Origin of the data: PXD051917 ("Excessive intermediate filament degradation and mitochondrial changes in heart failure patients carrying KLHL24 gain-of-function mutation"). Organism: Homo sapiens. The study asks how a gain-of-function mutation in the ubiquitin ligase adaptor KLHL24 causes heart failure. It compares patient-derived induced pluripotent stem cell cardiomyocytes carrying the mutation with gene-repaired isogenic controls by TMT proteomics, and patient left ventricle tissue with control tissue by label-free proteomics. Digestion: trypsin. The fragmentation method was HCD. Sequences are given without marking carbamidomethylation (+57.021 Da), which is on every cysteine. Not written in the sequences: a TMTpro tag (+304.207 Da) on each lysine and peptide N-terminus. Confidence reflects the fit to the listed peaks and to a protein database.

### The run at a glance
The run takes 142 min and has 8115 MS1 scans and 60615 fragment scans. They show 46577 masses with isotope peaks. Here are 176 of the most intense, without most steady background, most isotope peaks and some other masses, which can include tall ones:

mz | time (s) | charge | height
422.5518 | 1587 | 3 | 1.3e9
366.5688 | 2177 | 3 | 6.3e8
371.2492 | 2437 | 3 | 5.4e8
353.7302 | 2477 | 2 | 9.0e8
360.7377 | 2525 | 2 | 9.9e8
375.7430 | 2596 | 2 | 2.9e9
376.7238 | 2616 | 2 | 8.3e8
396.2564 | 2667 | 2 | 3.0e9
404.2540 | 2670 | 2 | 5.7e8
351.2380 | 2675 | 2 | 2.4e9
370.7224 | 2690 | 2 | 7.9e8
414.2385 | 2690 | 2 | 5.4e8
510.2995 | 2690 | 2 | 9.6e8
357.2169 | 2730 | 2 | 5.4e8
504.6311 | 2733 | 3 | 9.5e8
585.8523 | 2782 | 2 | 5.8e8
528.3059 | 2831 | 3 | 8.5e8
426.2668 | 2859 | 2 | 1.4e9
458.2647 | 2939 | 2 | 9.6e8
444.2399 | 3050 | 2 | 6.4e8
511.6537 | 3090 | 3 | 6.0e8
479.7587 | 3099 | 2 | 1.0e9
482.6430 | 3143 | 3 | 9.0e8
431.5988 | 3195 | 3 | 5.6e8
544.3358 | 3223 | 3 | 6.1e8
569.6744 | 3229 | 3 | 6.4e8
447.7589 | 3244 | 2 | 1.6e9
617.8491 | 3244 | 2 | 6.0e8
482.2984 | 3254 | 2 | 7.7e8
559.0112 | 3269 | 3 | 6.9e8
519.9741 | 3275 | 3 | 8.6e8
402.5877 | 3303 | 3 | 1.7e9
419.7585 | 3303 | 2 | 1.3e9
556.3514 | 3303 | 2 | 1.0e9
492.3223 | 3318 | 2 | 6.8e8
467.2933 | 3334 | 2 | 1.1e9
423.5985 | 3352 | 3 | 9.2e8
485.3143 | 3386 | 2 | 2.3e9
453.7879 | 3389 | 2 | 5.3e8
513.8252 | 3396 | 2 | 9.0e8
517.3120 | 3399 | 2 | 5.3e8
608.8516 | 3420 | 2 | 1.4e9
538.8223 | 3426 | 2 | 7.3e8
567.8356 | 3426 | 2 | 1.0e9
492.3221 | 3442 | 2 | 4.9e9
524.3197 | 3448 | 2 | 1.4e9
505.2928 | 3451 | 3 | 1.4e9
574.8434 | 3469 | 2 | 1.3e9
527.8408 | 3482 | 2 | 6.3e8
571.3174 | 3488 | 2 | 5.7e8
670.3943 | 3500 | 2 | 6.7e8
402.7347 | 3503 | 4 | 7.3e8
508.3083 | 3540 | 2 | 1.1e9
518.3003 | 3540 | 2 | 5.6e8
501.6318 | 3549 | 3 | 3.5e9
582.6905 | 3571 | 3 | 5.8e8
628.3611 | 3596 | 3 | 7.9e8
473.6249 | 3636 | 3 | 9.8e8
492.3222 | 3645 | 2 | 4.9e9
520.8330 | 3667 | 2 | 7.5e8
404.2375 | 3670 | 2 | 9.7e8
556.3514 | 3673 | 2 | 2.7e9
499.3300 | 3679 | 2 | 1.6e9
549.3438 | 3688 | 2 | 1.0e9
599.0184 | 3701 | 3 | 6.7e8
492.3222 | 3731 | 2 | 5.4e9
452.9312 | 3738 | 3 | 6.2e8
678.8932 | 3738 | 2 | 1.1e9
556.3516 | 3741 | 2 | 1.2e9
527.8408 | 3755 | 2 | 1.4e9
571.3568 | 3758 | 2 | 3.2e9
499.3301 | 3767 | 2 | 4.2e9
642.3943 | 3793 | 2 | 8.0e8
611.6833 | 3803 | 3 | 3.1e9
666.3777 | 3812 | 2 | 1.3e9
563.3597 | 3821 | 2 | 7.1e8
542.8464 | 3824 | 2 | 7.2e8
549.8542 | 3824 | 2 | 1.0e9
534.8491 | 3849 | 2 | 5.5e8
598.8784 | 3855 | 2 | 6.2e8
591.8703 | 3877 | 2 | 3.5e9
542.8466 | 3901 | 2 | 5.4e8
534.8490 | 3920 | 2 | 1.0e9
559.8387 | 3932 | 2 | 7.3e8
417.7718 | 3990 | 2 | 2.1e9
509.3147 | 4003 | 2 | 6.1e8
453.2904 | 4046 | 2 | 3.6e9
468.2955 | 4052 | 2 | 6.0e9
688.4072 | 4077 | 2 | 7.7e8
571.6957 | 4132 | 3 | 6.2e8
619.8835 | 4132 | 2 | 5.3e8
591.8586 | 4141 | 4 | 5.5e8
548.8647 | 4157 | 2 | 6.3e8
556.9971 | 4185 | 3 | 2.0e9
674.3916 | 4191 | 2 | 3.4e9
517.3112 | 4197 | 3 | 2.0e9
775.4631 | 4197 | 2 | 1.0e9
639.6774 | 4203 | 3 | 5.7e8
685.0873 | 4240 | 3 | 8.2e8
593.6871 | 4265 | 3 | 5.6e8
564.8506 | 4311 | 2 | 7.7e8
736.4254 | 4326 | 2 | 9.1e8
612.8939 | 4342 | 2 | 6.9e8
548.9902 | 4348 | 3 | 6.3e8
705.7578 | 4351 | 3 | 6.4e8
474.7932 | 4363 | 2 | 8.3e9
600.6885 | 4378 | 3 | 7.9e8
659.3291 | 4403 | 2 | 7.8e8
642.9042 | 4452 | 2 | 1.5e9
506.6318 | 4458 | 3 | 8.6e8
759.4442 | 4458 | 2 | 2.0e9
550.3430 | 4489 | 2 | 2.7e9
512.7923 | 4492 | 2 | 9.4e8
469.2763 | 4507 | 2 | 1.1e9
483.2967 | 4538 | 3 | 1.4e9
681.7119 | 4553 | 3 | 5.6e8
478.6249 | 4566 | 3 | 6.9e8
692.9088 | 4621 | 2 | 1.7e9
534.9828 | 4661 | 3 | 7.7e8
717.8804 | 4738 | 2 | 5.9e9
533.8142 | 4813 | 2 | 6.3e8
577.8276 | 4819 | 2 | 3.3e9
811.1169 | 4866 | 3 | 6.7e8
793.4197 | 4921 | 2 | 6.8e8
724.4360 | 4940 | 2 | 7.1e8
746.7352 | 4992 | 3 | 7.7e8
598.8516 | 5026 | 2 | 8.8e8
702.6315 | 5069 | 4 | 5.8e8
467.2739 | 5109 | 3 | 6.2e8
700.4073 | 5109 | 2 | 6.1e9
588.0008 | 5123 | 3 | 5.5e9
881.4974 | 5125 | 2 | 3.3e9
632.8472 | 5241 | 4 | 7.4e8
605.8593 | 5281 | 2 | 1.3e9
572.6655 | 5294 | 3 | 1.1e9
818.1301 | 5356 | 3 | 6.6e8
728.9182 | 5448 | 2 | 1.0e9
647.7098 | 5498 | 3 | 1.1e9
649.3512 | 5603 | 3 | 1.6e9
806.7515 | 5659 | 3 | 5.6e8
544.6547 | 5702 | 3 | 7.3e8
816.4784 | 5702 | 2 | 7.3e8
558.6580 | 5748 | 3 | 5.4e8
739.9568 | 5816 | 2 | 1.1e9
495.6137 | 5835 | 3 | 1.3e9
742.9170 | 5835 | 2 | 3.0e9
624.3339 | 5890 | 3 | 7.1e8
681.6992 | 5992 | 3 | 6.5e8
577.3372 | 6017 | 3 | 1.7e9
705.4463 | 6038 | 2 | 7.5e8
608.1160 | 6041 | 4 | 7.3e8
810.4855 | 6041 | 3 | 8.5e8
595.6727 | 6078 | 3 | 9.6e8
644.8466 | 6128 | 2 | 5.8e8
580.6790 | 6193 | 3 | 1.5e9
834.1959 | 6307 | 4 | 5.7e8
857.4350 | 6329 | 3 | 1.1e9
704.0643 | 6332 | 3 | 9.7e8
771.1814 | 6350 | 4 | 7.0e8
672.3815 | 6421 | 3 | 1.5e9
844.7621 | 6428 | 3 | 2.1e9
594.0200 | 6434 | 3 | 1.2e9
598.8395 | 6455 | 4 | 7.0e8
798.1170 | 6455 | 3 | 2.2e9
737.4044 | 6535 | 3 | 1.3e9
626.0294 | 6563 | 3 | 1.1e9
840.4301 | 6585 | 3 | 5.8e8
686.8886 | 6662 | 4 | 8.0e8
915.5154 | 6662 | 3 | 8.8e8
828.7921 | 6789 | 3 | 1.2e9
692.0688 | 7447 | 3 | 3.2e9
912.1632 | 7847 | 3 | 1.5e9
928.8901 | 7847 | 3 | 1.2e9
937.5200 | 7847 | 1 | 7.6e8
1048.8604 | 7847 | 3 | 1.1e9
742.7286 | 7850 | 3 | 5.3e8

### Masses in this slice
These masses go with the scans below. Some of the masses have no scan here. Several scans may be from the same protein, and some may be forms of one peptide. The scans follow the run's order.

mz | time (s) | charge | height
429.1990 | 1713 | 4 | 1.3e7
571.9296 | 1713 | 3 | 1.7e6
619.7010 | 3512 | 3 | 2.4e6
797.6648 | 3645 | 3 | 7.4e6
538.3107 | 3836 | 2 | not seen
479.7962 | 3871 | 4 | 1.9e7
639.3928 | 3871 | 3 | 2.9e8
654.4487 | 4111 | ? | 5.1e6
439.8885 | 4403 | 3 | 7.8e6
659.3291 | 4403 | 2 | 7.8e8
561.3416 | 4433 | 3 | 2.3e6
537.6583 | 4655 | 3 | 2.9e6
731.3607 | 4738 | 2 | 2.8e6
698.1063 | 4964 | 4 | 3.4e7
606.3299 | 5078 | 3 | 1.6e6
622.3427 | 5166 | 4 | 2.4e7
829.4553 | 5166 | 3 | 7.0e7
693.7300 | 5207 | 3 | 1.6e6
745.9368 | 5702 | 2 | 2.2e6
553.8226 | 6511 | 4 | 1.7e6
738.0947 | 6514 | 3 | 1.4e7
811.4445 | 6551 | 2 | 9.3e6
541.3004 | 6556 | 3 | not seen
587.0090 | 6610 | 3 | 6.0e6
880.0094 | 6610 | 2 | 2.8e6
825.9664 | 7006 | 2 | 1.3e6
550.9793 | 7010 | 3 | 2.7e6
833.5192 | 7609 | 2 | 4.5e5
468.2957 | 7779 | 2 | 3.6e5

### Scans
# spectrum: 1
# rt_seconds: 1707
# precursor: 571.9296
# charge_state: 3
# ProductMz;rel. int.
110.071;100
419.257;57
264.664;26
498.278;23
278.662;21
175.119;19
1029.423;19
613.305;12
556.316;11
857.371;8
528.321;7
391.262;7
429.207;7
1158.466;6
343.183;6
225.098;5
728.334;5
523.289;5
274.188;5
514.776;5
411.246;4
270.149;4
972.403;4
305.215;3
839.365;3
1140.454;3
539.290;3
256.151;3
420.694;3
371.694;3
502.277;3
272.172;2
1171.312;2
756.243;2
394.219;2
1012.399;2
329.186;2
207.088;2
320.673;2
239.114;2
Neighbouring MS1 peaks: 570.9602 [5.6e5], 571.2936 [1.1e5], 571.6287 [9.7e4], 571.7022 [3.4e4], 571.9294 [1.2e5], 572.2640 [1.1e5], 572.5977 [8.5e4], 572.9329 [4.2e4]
Proposed sequence: NHEGDEDDSHVR
Estimated confidence: very high
Other contenders: none in contention
Source protein: E3 ubiquitin-protein ligase CHIP (STUB1, Q9UNE7)
Identified fragments:
175.119	y1 +R
274.188	y2 +V
411.246	y3 +H
498.278	y4 +S
613.305	y5 +D
728.334	y6 +D
857.371	y7 +E
972.403	y8 +D
1029.423	y9 +G
1158.466	y10 +E
419.257	b1 +N
556.316	b2 +H
278.662	b2++
343.183	b3++ +E
371.694	b4++ +G
429.207	b5++ +D
394.219	y3-NH3
839.365	y7-H2O
1012.399	y9-NH3
1140.454	y10-H2O
539.290	b2-NH3
270.149	b2-NH3++
420.694	b5-NH3++
391.262	a1
528.321	a2
207.088	int SH-H2O
225.098	int SH
110.071	Imm-H
305.215	intact tag

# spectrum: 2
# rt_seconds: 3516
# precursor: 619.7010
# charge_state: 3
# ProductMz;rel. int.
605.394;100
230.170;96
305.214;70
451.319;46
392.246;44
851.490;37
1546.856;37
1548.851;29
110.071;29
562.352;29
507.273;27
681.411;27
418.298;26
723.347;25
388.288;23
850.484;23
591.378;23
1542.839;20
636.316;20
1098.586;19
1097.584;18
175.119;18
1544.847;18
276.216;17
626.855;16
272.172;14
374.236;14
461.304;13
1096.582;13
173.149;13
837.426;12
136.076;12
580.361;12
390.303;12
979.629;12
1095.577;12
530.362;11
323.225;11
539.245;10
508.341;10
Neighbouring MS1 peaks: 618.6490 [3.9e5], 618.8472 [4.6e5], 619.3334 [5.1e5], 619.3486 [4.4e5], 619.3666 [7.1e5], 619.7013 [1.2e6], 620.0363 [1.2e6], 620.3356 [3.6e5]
Proposed sequence: SDESPKPGK
Estimated confidence: very high
Other contenders: none in contention
Source protein: Anillin (ANLN, Q9NQW6)
Identified fragments:
451.319	y1 +K
508.341	y2 +G
605.394	y3 +P
392.246	b1 +S
507.273	b2 +D
636.316	b3 +E
723.347	b4 +S
626.855	b6++ +PK
305.214	intact tag

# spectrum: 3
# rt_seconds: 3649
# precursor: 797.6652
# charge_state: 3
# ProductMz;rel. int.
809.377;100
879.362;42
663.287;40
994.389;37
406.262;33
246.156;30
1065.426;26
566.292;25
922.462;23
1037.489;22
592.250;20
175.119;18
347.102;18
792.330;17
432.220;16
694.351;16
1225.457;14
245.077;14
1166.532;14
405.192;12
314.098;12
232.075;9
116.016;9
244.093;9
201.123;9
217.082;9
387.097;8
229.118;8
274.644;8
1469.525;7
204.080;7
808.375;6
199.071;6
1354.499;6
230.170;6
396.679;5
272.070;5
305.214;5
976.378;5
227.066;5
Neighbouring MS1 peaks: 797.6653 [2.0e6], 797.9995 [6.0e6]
Proposed sequence: TCQDIDECADSEACGEAR
Estimated confidence: very high
Other contenders: none in contention
Source protein: Growth arrest-specific protein 6 (GAS6, Q14393)
Identified fragments:
175.119	y1 +R
246.156	y2 +A
432.220	y4 +GE
592.250	y5 +C
663.287	y6 +A
792.330	y7 +E
879.362	y8 +S
994.389	y9 +D
1065.426	y10 +A
1225.457	y11 +C
1354.499	y12 +E
1469.525	y13 +D
406.262	b1 +T
566.292	b2 +C
694.351	b3 +Q
809.377	b4 +D
922.462	b5 +I
1037.489	b6 +D
1166.532	b7 +E
976.378	y9-H2O
199.071	int SE-H2O
201.123	int DI-CO
204.080	int CA-CO
217.082	int SE
227.066	int DE-H2O
229.118	int DI
232.075	int CA
244.093	int QD
245.077	int DE
347.102	int CAD
305.214	intact tag

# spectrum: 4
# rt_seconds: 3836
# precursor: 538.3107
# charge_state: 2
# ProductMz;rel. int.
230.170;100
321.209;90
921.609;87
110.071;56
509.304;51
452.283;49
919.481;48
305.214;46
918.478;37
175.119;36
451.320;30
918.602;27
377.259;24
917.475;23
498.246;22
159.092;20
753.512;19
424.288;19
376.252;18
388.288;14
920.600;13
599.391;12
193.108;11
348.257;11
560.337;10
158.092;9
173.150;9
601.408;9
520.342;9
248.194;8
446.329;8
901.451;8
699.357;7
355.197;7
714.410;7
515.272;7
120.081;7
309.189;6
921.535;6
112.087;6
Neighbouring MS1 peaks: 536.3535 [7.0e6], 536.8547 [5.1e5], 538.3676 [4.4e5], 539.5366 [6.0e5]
Proposed sequence: unidentified

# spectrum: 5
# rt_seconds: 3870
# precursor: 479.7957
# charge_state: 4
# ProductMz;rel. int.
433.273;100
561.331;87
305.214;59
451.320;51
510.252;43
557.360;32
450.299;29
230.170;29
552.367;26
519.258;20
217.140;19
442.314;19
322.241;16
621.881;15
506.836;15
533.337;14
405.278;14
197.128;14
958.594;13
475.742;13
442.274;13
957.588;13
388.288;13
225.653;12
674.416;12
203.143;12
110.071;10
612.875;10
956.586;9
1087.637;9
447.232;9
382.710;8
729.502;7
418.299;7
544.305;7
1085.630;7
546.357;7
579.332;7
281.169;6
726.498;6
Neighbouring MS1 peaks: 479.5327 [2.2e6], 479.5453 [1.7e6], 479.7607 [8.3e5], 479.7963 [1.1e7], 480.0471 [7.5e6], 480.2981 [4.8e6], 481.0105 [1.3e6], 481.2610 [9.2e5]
Proposed sequence: QQLETEKK
Estimated confidence: very high
Other contenders: none in contention
Source protein: Ezrin (EZR, P15311)
Identified fragments:
451.320	y1 +K
442.314	y2++ +K
506.836	y3++ +E
557.360	y4++ +T
621.881	y5++ +E
433.273	b1 +Q
561.331	b2 +Q
674.416	b3 +L
612.875	y5-H2O++
544.305	b2-NH3
405.278	a1
533.337	a2
305.214	intact tag

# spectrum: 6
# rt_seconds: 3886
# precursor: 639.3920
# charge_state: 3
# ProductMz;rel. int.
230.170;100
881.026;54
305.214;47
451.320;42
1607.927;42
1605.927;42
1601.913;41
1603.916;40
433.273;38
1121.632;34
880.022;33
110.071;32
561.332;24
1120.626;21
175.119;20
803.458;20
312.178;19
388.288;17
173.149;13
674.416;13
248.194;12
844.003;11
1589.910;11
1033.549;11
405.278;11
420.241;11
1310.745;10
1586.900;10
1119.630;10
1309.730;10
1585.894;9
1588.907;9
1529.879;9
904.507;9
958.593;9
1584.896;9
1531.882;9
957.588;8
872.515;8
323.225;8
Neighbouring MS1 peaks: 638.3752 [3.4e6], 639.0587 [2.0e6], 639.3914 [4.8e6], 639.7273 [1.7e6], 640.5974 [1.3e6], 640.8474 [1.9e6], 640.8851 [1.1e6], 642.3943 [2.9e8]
Same neutral mass as scan 5, in a different charge state and at about the same time. The peaks in common include scan 5's b1, b2, b3 and y1.
Proposed sequence: QQLETEKK
Estimated confidence: very high
Other contenders: none in contention
Source protein: Ezrin (EZR, P15311)
Identified fragments:
451.320	y1 +K
433.273	b1 +Q
561.332	b2 +Q
674.416	b3 +L
803.458	b4 +E
904.507	b5 +T
1033.549	b6 +E
405.278	a1
305.214	intact tag

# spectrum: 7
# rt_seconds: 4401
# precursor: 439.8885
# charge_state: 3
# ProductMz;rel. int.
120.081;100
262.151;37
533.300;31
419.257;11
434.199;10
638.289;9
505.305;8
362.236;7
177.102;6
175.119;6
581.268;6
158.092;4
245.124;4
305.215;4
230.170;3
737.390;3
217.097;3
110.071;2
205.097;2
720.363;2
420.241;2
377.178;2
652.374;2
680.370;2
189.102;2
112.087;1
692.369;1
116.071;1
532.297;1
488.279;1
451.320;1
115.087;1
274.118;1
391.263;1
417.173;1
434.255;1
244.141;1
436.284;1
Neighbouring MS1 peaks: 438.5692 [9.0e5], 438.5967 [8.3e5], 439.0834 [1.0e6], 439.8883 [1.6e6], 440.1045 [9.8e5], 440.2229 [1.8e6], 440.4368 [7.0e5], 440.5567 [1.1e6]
Proposed sequence: GGNFGFGDSR
Estimated confidence: very high
Other contenders: none in contention
Source protein: Heterogeneous nuclear ribonucleoproteins A2/B1 (HNRNPA2B1, P22626)
Identified fragments:
175.119	y1 +R
262.151	y2 +S
377.178	y3 +D
434.199	y4 +G
581.268	y5 +F
638.289	y6 +G
362.236	b1 +G
419.257	b2 +G
533.300	b3 +N
680.370	b4 +F
737.390	b5 +G
158.092	y1-NH3
244.141	y2-H2O
245.124	y2-NH3
417.173	y4-NH3
720.363	b5-NH3
391.263	a2
505.305	a3
652.374	a4
177.102	int FG-CO
205.097	int FG
112.087	Imm-R-NH3
120.081	Imm-F
305.215	intact tag

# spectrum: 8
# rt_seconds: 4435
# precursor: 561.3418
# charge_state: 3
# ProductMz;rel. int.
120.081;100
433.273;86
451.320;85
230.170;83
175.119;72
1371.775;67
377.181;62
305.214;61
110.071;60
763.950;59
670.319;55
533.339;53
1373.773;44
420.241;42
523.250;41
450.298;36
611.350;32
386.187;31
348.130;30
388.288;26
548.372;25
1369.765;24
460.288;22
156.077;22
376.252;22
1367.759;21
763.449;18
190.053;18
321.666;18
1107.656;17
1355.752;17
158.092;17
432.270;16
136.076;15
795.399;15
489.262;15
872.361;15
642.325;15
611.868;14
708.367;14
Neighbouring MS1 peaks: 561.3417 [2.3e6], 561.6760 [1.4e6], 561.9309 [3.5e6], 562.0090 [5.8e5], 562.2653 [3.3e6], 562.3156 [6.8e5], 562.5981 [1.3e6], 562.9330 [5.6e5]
Proposed sequence: DKQIEALTR
Estimated confidence: high
Other contenders: none in contention
Source protein: Myocardin-related transcription factor A (MRTFA, Q969V6)
Identified fragments:
175.119	y1 +R
460.288	y4 +ALT
420.241	b1 +D
611.868	b5++
158.092	y1-NH3
305.214	intact tag

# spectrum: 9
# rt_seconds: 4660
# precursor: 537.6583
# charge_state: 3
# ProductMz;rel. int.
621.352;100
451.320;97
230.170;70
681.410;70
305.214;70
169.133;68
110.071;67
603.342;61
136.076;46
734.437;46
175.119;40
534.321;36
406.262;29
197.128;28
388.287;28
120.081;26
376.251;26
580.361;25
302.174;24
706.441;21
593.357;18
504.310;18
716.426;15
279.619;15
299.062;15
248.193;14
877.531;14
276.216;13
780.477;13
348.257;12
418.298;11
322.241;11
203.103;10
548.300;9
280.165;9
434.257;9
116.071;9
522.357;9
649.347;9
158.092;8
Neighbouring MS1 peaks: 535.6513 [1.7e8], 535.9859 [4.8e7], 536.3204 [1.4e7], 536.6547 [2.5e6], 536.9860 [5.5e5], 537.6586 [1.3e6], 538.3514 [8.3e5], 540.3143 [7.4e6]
Proposed sequence: TQSLPVTEK
Estimated confidence: very high
Other contenders: none in contention
Source protein: Anillin (ANLN, Q9NQW6)
Identified fragments:
451.320	y1 +K
580.361	y2 +E
681.410	y3 +T
780.477	y4 +V
877.531	y5 +P
406.262	b1 +T
534.321	b2 +Q
621.352	b3 +S
734.437	b4 +L
603.342	b3-H2O
716.426	b4-H2O
593.357	a3
706.441	a4
169.133	int PV-CO
197.128	int PV
305.214	intact tag

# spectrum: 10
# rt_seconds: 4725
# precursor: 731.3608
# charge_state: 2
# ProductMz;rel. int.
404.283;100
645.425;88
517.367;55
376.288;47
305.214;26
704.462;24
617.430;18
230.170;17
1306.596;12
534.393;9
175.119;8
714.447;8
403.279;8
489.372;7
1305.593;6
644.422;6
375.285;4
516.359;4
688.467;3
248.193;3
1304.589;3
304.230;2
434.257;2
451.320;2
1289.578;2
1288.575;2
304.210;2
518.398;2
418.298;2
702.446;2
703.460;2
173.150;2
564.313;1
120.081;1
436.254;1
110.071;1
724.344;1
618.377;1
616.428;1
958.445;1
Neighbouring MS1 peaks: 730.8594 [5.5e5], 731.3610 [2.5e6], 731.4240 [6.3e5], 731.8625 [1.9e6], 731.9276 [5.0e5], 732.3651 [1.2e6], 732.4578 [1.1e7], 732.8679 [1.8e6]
Proposed sequence: MQCFSVTER
Estimated confidence: high
Other contenders: none in contention
Source protein: Growth arrest-specific protein 6 (GAS6, Q14393)
Identified fragments:
175.119	y1 +R
436.254	b1 +M
564.313	b2 +Q
724.344	b3 +C
958.445	b5 +FS
120.081	Imm-F
305.214	intact tag

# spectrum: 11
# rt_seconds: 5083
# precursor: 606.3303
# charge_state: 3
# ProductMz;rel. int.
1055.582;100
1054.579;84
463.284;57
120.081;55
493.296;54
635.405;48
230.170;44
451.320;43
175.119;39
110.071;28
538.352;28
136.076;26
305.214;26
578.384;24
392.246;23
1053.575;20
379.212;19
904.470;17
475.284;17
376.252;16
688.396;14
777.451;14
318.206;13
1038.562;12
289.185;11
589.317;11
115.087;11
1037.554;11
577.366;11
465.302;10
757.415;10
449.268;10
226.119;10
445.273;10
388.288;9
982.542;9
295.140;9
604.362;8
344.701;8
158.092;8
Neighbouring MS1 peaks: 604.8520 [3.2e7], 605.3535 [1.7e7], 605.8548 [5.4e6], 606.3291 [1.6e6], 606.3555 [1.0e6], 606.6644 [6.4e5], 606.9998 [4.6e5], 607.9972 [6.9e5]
Proposed sequence: ASPQSEFMPSK
Estimated confidence: very high
Other contenders: none in contention
Source protein: Anillin (ANLN, Q9NQW6)
Identified fragments:
451.320	y1 +K
538.352	y2 +S
635.405	y3 +P
318.206	y3++
376.252	b1 +A
463.284	b2 +S
688.396	b4 +PQ
904.470	b6 +SE
445.273	b2-H2O
757.415	b5-H2O
120.081	Imm-F
305.214	intact tag

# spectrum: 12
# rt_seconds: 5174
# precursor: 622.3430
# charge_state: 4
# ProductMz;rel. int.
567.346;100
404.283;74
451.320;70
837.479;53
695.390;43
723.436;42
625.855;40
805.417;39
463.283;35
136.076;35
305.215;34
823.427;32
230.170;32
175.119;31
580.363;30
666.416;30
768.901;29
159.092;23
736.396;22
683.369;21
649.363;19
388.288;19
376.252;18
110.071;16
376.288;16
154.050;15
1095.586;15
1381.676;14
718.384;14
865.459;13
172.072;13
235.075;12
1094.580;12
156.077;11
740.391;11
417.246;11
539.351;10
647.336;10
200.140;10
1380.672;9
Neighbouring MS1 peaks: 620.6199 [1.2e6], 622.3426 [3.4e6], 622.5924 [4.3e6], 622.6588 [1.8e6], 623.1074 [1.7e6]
Proposed sequence: VYVGNLGNN[+0.9840]GNKTELER
Estimated confidence: very high
Other contenders: none in contention
Source protein: Serine/arginine-rich splicing factor 3 (SRSF3, P84103)
Identified fragments:
175.119	y1 +R
417.246	y3 +LE
647.336	y5 +TE
625.855	y8++ +GNK
683.369	y9++ +N[+0.9840]
740.391	y10++ +N
768.901	y11++ +G
404.283	b1 +V
567.346	b2 +Y
666.416	b3 +V
723.436	b4 +G
837.479	b5 +N
376.288	a1
539.351	a2
172.072	int GN
136.076	Imm-Y
305.215	intact tag

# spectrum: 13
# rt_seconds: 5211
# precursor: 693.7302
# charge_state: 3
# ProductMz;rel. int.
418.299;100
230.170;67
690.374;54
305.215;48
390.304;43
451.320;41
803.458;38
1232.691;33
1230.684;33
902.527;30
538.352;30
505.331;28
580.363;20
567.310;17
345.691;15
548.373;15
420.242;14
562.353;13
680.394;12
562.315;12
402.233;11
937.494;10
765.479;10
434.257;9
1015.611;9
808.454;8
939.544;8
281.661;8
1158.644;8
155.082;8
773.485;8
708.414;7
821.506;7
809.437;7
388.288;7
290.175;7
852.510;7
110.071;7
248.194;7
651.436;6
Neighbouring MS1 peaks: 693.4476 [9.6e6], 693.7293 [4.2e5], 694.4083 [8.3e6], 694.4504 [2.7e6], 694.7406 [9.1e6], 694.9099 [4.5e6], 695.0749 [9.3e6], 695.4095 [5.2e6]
Proposed sequence: AYQDQISPVPGAPK
Estimated confidence: low
Other contenders: none in contention
Source protein: Myocardin-related transcription factor A (MRTFA, Q969V6), if the peptide is right
Identified fragments:
451.320	y1 +K
548.373	y2 +P
773.485	y5 +PGA
305.215	intact tag

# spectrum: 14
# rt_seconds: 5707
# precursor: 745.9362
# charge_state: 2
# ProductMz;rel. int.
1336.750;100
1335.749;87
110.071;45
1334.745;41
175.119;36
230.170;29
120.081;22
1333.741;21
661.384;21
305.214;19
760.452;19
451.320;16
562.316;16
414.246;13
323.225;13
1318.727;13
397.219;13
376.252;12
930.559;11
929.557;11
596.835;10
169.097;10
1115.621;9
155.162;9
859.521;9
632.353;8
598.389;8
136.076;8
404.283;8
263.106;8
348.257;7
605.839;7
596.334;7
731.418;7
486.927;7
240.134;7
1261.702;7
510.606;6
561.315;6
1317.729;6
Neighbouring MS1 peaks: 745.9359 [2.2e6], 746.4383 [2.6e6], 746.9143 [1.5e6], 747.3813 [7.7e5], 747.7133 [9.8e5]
Proposed sequence: AGEVVVAFPAAR
Estimated confidence: very high
Other contenders: none in contention
Source protein: Myocardin-related transcription factor A (MRTFA, Q969V6)
Identified fragments:
175.119	y1 +R
414.246	y4 +PAA
561.315	y5 +F
632.353	y6 +A
731.418	y7 +V
929.557	y9 +VV
1115.621	y11 +GE
376.252	b1 +A
562.316	b3 +GE
661.384	b4 +V
760.452	b5 +V
859.521	b6 +V
930.559	b7 +A
397.219	y4-NH3
348.257	a1
240.134	int PAA
120.081	Imm-F
305.214	intact tag

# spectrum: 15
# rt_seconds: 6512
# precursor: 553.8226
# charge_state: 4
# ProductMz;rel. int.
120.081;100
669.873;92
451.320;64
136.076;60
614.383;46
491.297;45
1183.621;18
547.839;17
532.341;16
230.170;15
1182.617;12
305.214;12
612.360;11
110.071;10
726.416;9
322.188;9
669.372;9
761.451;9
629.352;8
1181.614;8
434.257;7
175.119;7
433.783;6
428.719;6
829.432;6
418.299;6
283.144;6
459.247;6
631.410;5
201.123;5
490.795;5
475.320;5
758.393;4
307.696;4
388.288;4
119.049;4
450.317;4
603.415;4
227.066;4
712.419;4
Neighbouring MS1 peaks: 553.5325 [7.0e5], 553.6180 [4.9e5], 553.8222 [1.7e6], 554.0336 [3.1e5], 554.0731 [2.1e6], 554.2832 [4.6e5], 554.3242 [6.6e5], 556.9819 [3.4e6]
Proposed sequence: EKDLEDLFYK
Estimated confidence: very high
Other contenders: none in contention
Source protein: Serine/arginine-rich splicing factor 9 (SRSF9, Q13242)
Identified fragments:
451.320	y1 +K
614.383	y2 +Y
307.696	y2++
761.451	y3 +F
434.257	b1 +E
433.783	b2++ +K
491.297	b3++ +D
547.839	b4++ +L
612.360	b5++ +E
669.873	b6++ +D
726.416	b7++ +L
120.081	Imm-F
136.076	Imm-Y
305.214	intact tag

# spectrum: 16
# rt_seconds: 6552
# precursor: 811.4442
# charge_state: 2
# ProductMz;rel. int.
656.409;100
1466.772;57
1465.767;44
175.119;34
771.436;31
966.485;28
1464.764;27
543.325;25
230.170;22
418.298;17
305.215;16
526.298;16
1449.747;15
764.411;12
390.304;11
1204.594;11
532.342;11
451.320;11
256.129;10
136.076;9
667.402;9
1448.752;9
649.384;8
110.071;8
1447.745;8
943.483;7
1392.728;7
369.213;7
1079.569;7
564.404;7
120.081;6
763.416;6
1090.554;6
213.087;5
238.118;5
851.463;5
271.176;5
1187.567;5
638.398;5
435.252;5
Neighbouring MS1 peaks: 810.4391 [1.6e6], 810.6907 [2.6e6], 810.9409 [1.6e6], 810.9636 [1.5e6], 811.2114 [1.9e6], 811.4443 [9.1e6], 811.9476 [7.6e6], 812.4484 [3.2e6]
Proposed sequence: LNFGDDIPSALR
Estimated confidence: very high
Other contenders: none in contention
Source protein: E3 ubiquitin-protein ligase CHIP (STUB1, Q9UNE7)
Identified fragments:
175.119	y1 +R
543.325	y5
656.409	y6 +I
771.436	y7 +D
943.483	y9 +GD
1090.554	y10 +F
1204.594	y11 +N
418.298	b1 +L
532.342	b2 +N
851.463	b5 +FGD
966.485	b6 +D
1079.569	b7 +I
271.176	y2-NH3
526.298	y5-NH3
638.398	y6-H2O
1187.567	y11-NH3
390.304	a1
238.118	int PSA-H2O
256.129	int PSA
369.213	int IPSA
120.081	Imm-F
305.215	intact tag

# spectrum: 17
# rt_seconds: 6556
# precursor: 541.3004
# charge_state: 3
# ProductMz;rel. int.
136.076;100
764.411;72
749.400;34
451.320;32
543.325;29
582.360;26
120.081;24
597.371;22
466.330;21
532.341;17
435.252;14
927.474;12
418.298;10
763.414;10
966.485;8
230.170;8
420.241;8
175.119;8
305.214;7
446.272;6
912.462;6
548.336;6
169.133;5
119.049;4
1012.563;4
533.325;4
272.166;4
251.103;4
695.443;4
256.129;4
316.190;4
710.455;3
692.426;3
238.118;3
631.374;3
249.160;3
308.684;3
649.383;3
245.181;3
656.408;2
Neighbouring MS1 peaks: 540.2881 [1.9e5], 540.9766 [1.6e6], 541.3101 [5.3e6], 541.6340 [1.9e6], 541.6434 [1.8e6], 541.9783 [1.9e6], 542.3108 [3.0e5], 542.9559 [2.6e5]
Same neutral mass as scan 16, at another charge and at about the same time. Shared peaks include scan 16's b1, b2, b6, y1, y5 and y6.
Proposed sequence: LNFGDDIPSALR
Estimated confidence: very high
Other contenders: none in contention
Source protein: E3 ubiquitin-protein ligase CHIP (STUB1, Q9UNE7)
Identified fragments:
175.119	y1 +R
446.272	y4 +SAL
543.325	y5 +P
272.166	y5++
656.408	y6 +I
418.298	b1 +L
532.341	b2 +N
966.485	b6
120.081	Imm-F
305.214	intact tag

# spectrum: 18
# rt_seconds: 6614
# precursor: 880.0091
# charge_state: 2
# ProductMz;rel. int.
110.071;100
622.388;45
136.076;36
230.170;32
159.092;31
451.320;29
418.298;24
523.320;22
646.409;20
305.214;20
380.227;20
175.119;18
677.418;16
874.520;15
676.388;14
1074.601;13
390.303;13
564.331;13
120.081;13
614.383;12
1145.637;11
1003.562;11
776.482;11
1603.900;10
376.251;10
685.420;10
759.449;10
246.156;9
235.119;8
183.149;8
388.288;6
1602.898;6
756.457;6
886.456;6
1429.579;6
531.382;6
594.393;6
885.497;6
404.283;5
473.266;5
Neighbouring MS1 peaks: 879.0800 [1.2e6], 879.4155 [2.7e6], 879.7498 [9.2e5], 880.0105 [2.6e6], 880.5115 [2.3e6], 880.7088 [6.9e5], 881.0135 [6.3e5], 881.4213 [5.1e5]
Proposed sequence: LLDLDEAAYK
Estimated confidence: very high
Other contenders: none in contention
Source protein: Growth arrest-specific protein 6 (GAS6, Q14393)
Identified fragments:
451.320	y1 +K
614.383	y2 +Y
685.420	y3 +A
756.457	y4 +A
885.497	y5 +E
418.298	b1 +L
531.382	b2 +L
646.409	b3 +D
874.520	b5 +LD
1003.562	b6 +E
1074.601	b7 +A
1145.637	b8 +A
390.303	a1
136.076	Imm-Y
305.214	intact tag

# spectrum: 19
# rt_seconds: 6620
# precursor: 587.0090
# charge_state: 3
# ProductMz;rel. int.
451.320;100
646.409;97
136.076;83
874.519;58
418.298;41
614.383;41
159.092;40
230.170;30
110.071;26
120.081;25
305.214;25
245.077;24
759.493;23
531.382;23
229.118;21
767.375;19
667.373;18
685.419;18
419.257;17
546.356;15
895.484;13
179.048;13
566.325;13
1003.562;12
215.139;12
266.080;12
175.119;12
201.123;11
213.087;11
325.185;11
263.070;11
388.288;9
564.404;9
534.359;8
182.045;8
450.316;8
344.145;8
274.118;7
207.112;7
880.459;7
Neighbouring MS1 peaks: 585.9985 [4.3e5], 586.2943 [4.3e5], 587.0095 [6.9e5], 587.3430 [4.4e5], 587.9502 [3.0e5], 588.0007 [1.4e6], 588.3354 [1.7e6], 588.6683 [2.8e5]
The same neutral mass as scan 18, in a different charge state and at about the same time. Recurring here: that scan's b1, b2, b3, b5, b6, y1, y2 and y3.
Proposed sequence: LLDLDEAAYK
Estimated confidence: very high
Other contenders: none in contention
Source protein: Growth arrest-specific protein 6 (GAS6, Q14393)
Identified fragments:
451.320	y1 +K
614.383	y2 +Y
685.419	y3 +A
418.298	b1 +L
531.382	b2 +L
646.409	b3 +D
759.493	b4 +L
874.519	b5 +D
1003.562	b6 +E
201.123	int LD-CO
229.118	int LD
245.077	int DE
344.145	int DLD
136.076	Imm-Y
305.214	intact tag

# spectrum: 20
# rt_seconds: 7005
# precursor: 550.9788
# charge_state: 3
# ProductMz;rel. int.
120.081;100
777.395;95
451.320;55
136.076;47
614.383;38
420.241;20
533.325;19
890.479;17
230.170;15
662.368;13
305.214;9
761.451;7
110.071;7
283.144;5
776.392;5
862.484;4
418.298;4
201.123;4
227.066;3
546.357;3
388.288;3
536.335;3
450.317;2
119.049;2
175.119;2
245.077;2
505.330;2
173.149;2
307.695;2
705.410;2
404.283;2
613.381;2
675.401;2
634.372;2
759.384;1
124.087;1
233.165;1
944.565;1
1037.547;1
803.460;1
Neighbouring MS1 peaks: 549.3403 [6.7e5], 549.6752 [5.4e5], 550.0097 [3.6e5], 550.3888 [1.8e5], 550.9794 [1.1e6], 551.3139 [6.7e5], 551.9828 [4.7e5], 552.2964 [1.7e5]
Relative to scan 15, this peptide measures about 561.35 Da lighter. The peaks in common include that scan's y1, y2, y2++ and y3.
Proposed sequence: DLEDLFYK
Estimated confidence: very high
Other contenders: none in contention
Source protein: Serine/arginine-rich splicing factor 9 (SRSF9, Q13242)
Identified fragments:
451.320	y1 +K
614.383	y2 +Y
307.695	y2++
761.451	y3 +F
420.241	b1 +D
533.325	b2 +L
662.368	b3 +E
777.395	b4 +D
890.479	b5 +L
1037.547	b6 +F
759.384	b4-H2O
505.330	a2
634.372	a3
862.484	a5
227.066	int ED-H2O
245.077	int ED
120.081	Imm-F
136.076	Imm-Y
305.214	intact tag

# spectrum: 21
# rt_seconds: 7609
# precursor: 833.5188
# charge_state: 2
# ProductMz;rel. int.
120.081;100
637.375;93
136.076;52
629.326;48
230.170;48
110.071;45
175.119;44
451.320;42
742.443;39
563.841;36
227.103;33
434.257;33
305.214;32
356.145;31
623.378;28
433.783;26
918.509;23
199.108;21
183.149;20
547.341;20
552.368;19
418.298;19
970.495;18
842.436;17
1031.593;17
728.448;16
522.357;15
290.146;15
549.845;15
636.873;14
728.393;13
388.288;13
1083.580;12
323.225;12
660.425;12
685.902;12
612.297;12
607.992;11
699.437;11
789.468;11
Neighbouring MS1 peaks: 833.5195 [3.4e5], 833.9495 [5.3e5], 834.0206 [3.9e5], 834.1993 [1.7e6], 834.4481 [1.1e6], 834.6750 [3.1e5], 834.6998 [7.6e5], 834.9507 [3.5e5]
Proposed sequence: ELIEELIAK
Estimated confidence: very high
Other contenders: none in contention
Source protein: Nucleolar protein 14 (NOP14, P78316)
Identified fragments:
451.320	y1 +K
522.357	y2 +A
434.257	b1 +E
547.341	b2 +L
660.425	b3 +I
789.468	b4 +E
918.509	b5 +E
1031.593	b6 +L
305.214	intact tag
Probable second peptide in the scan: EKPYFPIPEEYTFIQNVPLEDR [z=4] - y1 175.119, y2 290.146, y5 629.326, y6 728.393, y7 842.436, y8 970.495, y9 1083.580

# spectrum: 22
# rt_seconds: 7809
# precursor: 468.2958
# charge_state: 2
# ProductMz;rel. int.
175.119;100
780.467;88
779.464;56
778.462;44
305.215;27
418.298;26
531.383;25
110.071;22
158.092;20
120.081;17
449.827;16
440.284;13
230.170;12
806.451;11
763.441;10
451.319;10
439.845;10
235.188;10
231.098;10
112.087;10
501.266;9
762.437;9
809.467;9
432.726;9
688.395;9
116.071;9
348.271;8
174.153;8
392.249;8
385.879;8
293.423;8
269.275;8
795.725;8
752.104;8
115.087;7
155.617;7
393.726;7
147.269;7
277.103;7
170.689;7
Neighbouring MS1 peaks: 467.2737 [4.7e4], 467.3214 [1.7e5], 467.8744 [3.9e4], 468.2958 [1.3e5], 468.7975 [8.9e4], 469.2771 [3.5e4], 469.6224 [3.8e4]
Proposed sequence: none found

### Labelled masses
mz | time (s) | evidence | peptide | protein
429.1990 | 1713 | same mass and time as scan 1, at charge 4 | NHEGDEDDSHVR | STUB1
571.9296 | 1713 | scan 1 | NHEGDEDDSHVR | STUB1
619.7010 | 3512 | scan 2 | SDESPKPGK | ANLN
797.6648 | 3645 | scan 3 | TCQDIDECADSEACGEAR | GAS6
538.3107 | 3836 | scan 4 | unassigned | -
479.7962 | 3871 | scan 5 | QQLETEKK | EZR
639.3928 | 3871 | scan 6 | QQLETEKK | EZR
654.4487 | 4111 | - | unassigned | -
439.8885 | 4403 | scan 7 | GGNFGFGDSR | HNRNPA2B1
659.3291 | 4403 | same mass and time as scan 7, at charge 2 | GGNFGFGDSR | HNRNPA2B1
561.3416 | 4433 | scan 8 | DKQIEALTR | MRTFA
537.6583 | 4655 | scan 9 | TQSLPVTEK | ANLN
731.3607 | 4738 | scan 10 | MQCFSVTER | GAS6
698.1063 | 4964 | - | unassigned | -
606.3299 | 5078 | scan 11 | ASPQSEFMPSK | ANLN
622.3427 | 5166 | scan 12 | VYVGNLGNN[+0.9840]GNKTELER | SRSF3
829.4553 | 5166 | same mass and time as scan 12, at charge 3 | VYVGNLGNN[+0.9840]GNKTELER | SRSF3
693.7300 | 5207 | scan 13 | AYQDQISPVPGAPK (uncertain) | MRTFA, if the peptide is right
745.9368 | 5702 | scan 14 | AGEVVVAFPAAR | MRTFA
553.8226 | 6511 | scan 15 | EKDLEDLFYK | SRSF9
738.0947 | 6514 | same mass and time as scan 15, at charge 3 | EKDLEDLFYK | SRSF9
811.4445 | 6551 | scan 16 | LNFGDDIPSALR | STUB1
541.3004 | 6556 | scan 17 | LNFGDDIPSALR | STUB1
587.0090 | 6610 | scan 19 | LLDLDEAAYK | GAS6
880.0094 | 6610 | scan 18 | LLDLDEAAYK | GAS6
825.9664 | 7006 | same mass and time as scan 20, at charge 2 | DLEDLFYK | SRSF9
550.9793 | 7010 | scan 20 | DLEDLFYK | SRSF9
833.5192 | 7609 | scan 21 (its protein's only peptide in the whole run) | ELIEELIAK | NOP14 (rests on one peptide)
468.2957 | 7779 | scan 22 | unassigned | -

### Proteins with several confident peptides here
- Scans 1, 16 and 17: 2 peptides of E3 ubiquitin-protein ligase CHIP (STUB1, Q9UNE7). These scans cover residues 129-140 and 183-194 of its 303 residues.
- Scans 2, 9 and 11: 3 peptides of Anillin (ANLN, Q9NQW6). These scans cover residues 483-491, 639-647 and 791-801 of its 1124 residues.
- Scans 3, 10, 18 and 19: 3 peptides of Growth arrest-specific protein 6 (GAS6, Q14393). These scans cover residues 194-211, 468-476 and 652-661 of its 678 residues.
- Scans 8 and 14: 2 peptides of Myocardin-related transcription factor A (MRTFA, Q969V6). These scans cover residues 403-414 and 531-539 of its 931 residues. Scan 13 may belong here too.
- Scans 15 and 20: 2 peptides of Serine/arginine-rich splicing factor 9 (SRSF9, Q13242). These scans cover residues 27-36 of its 221 residues.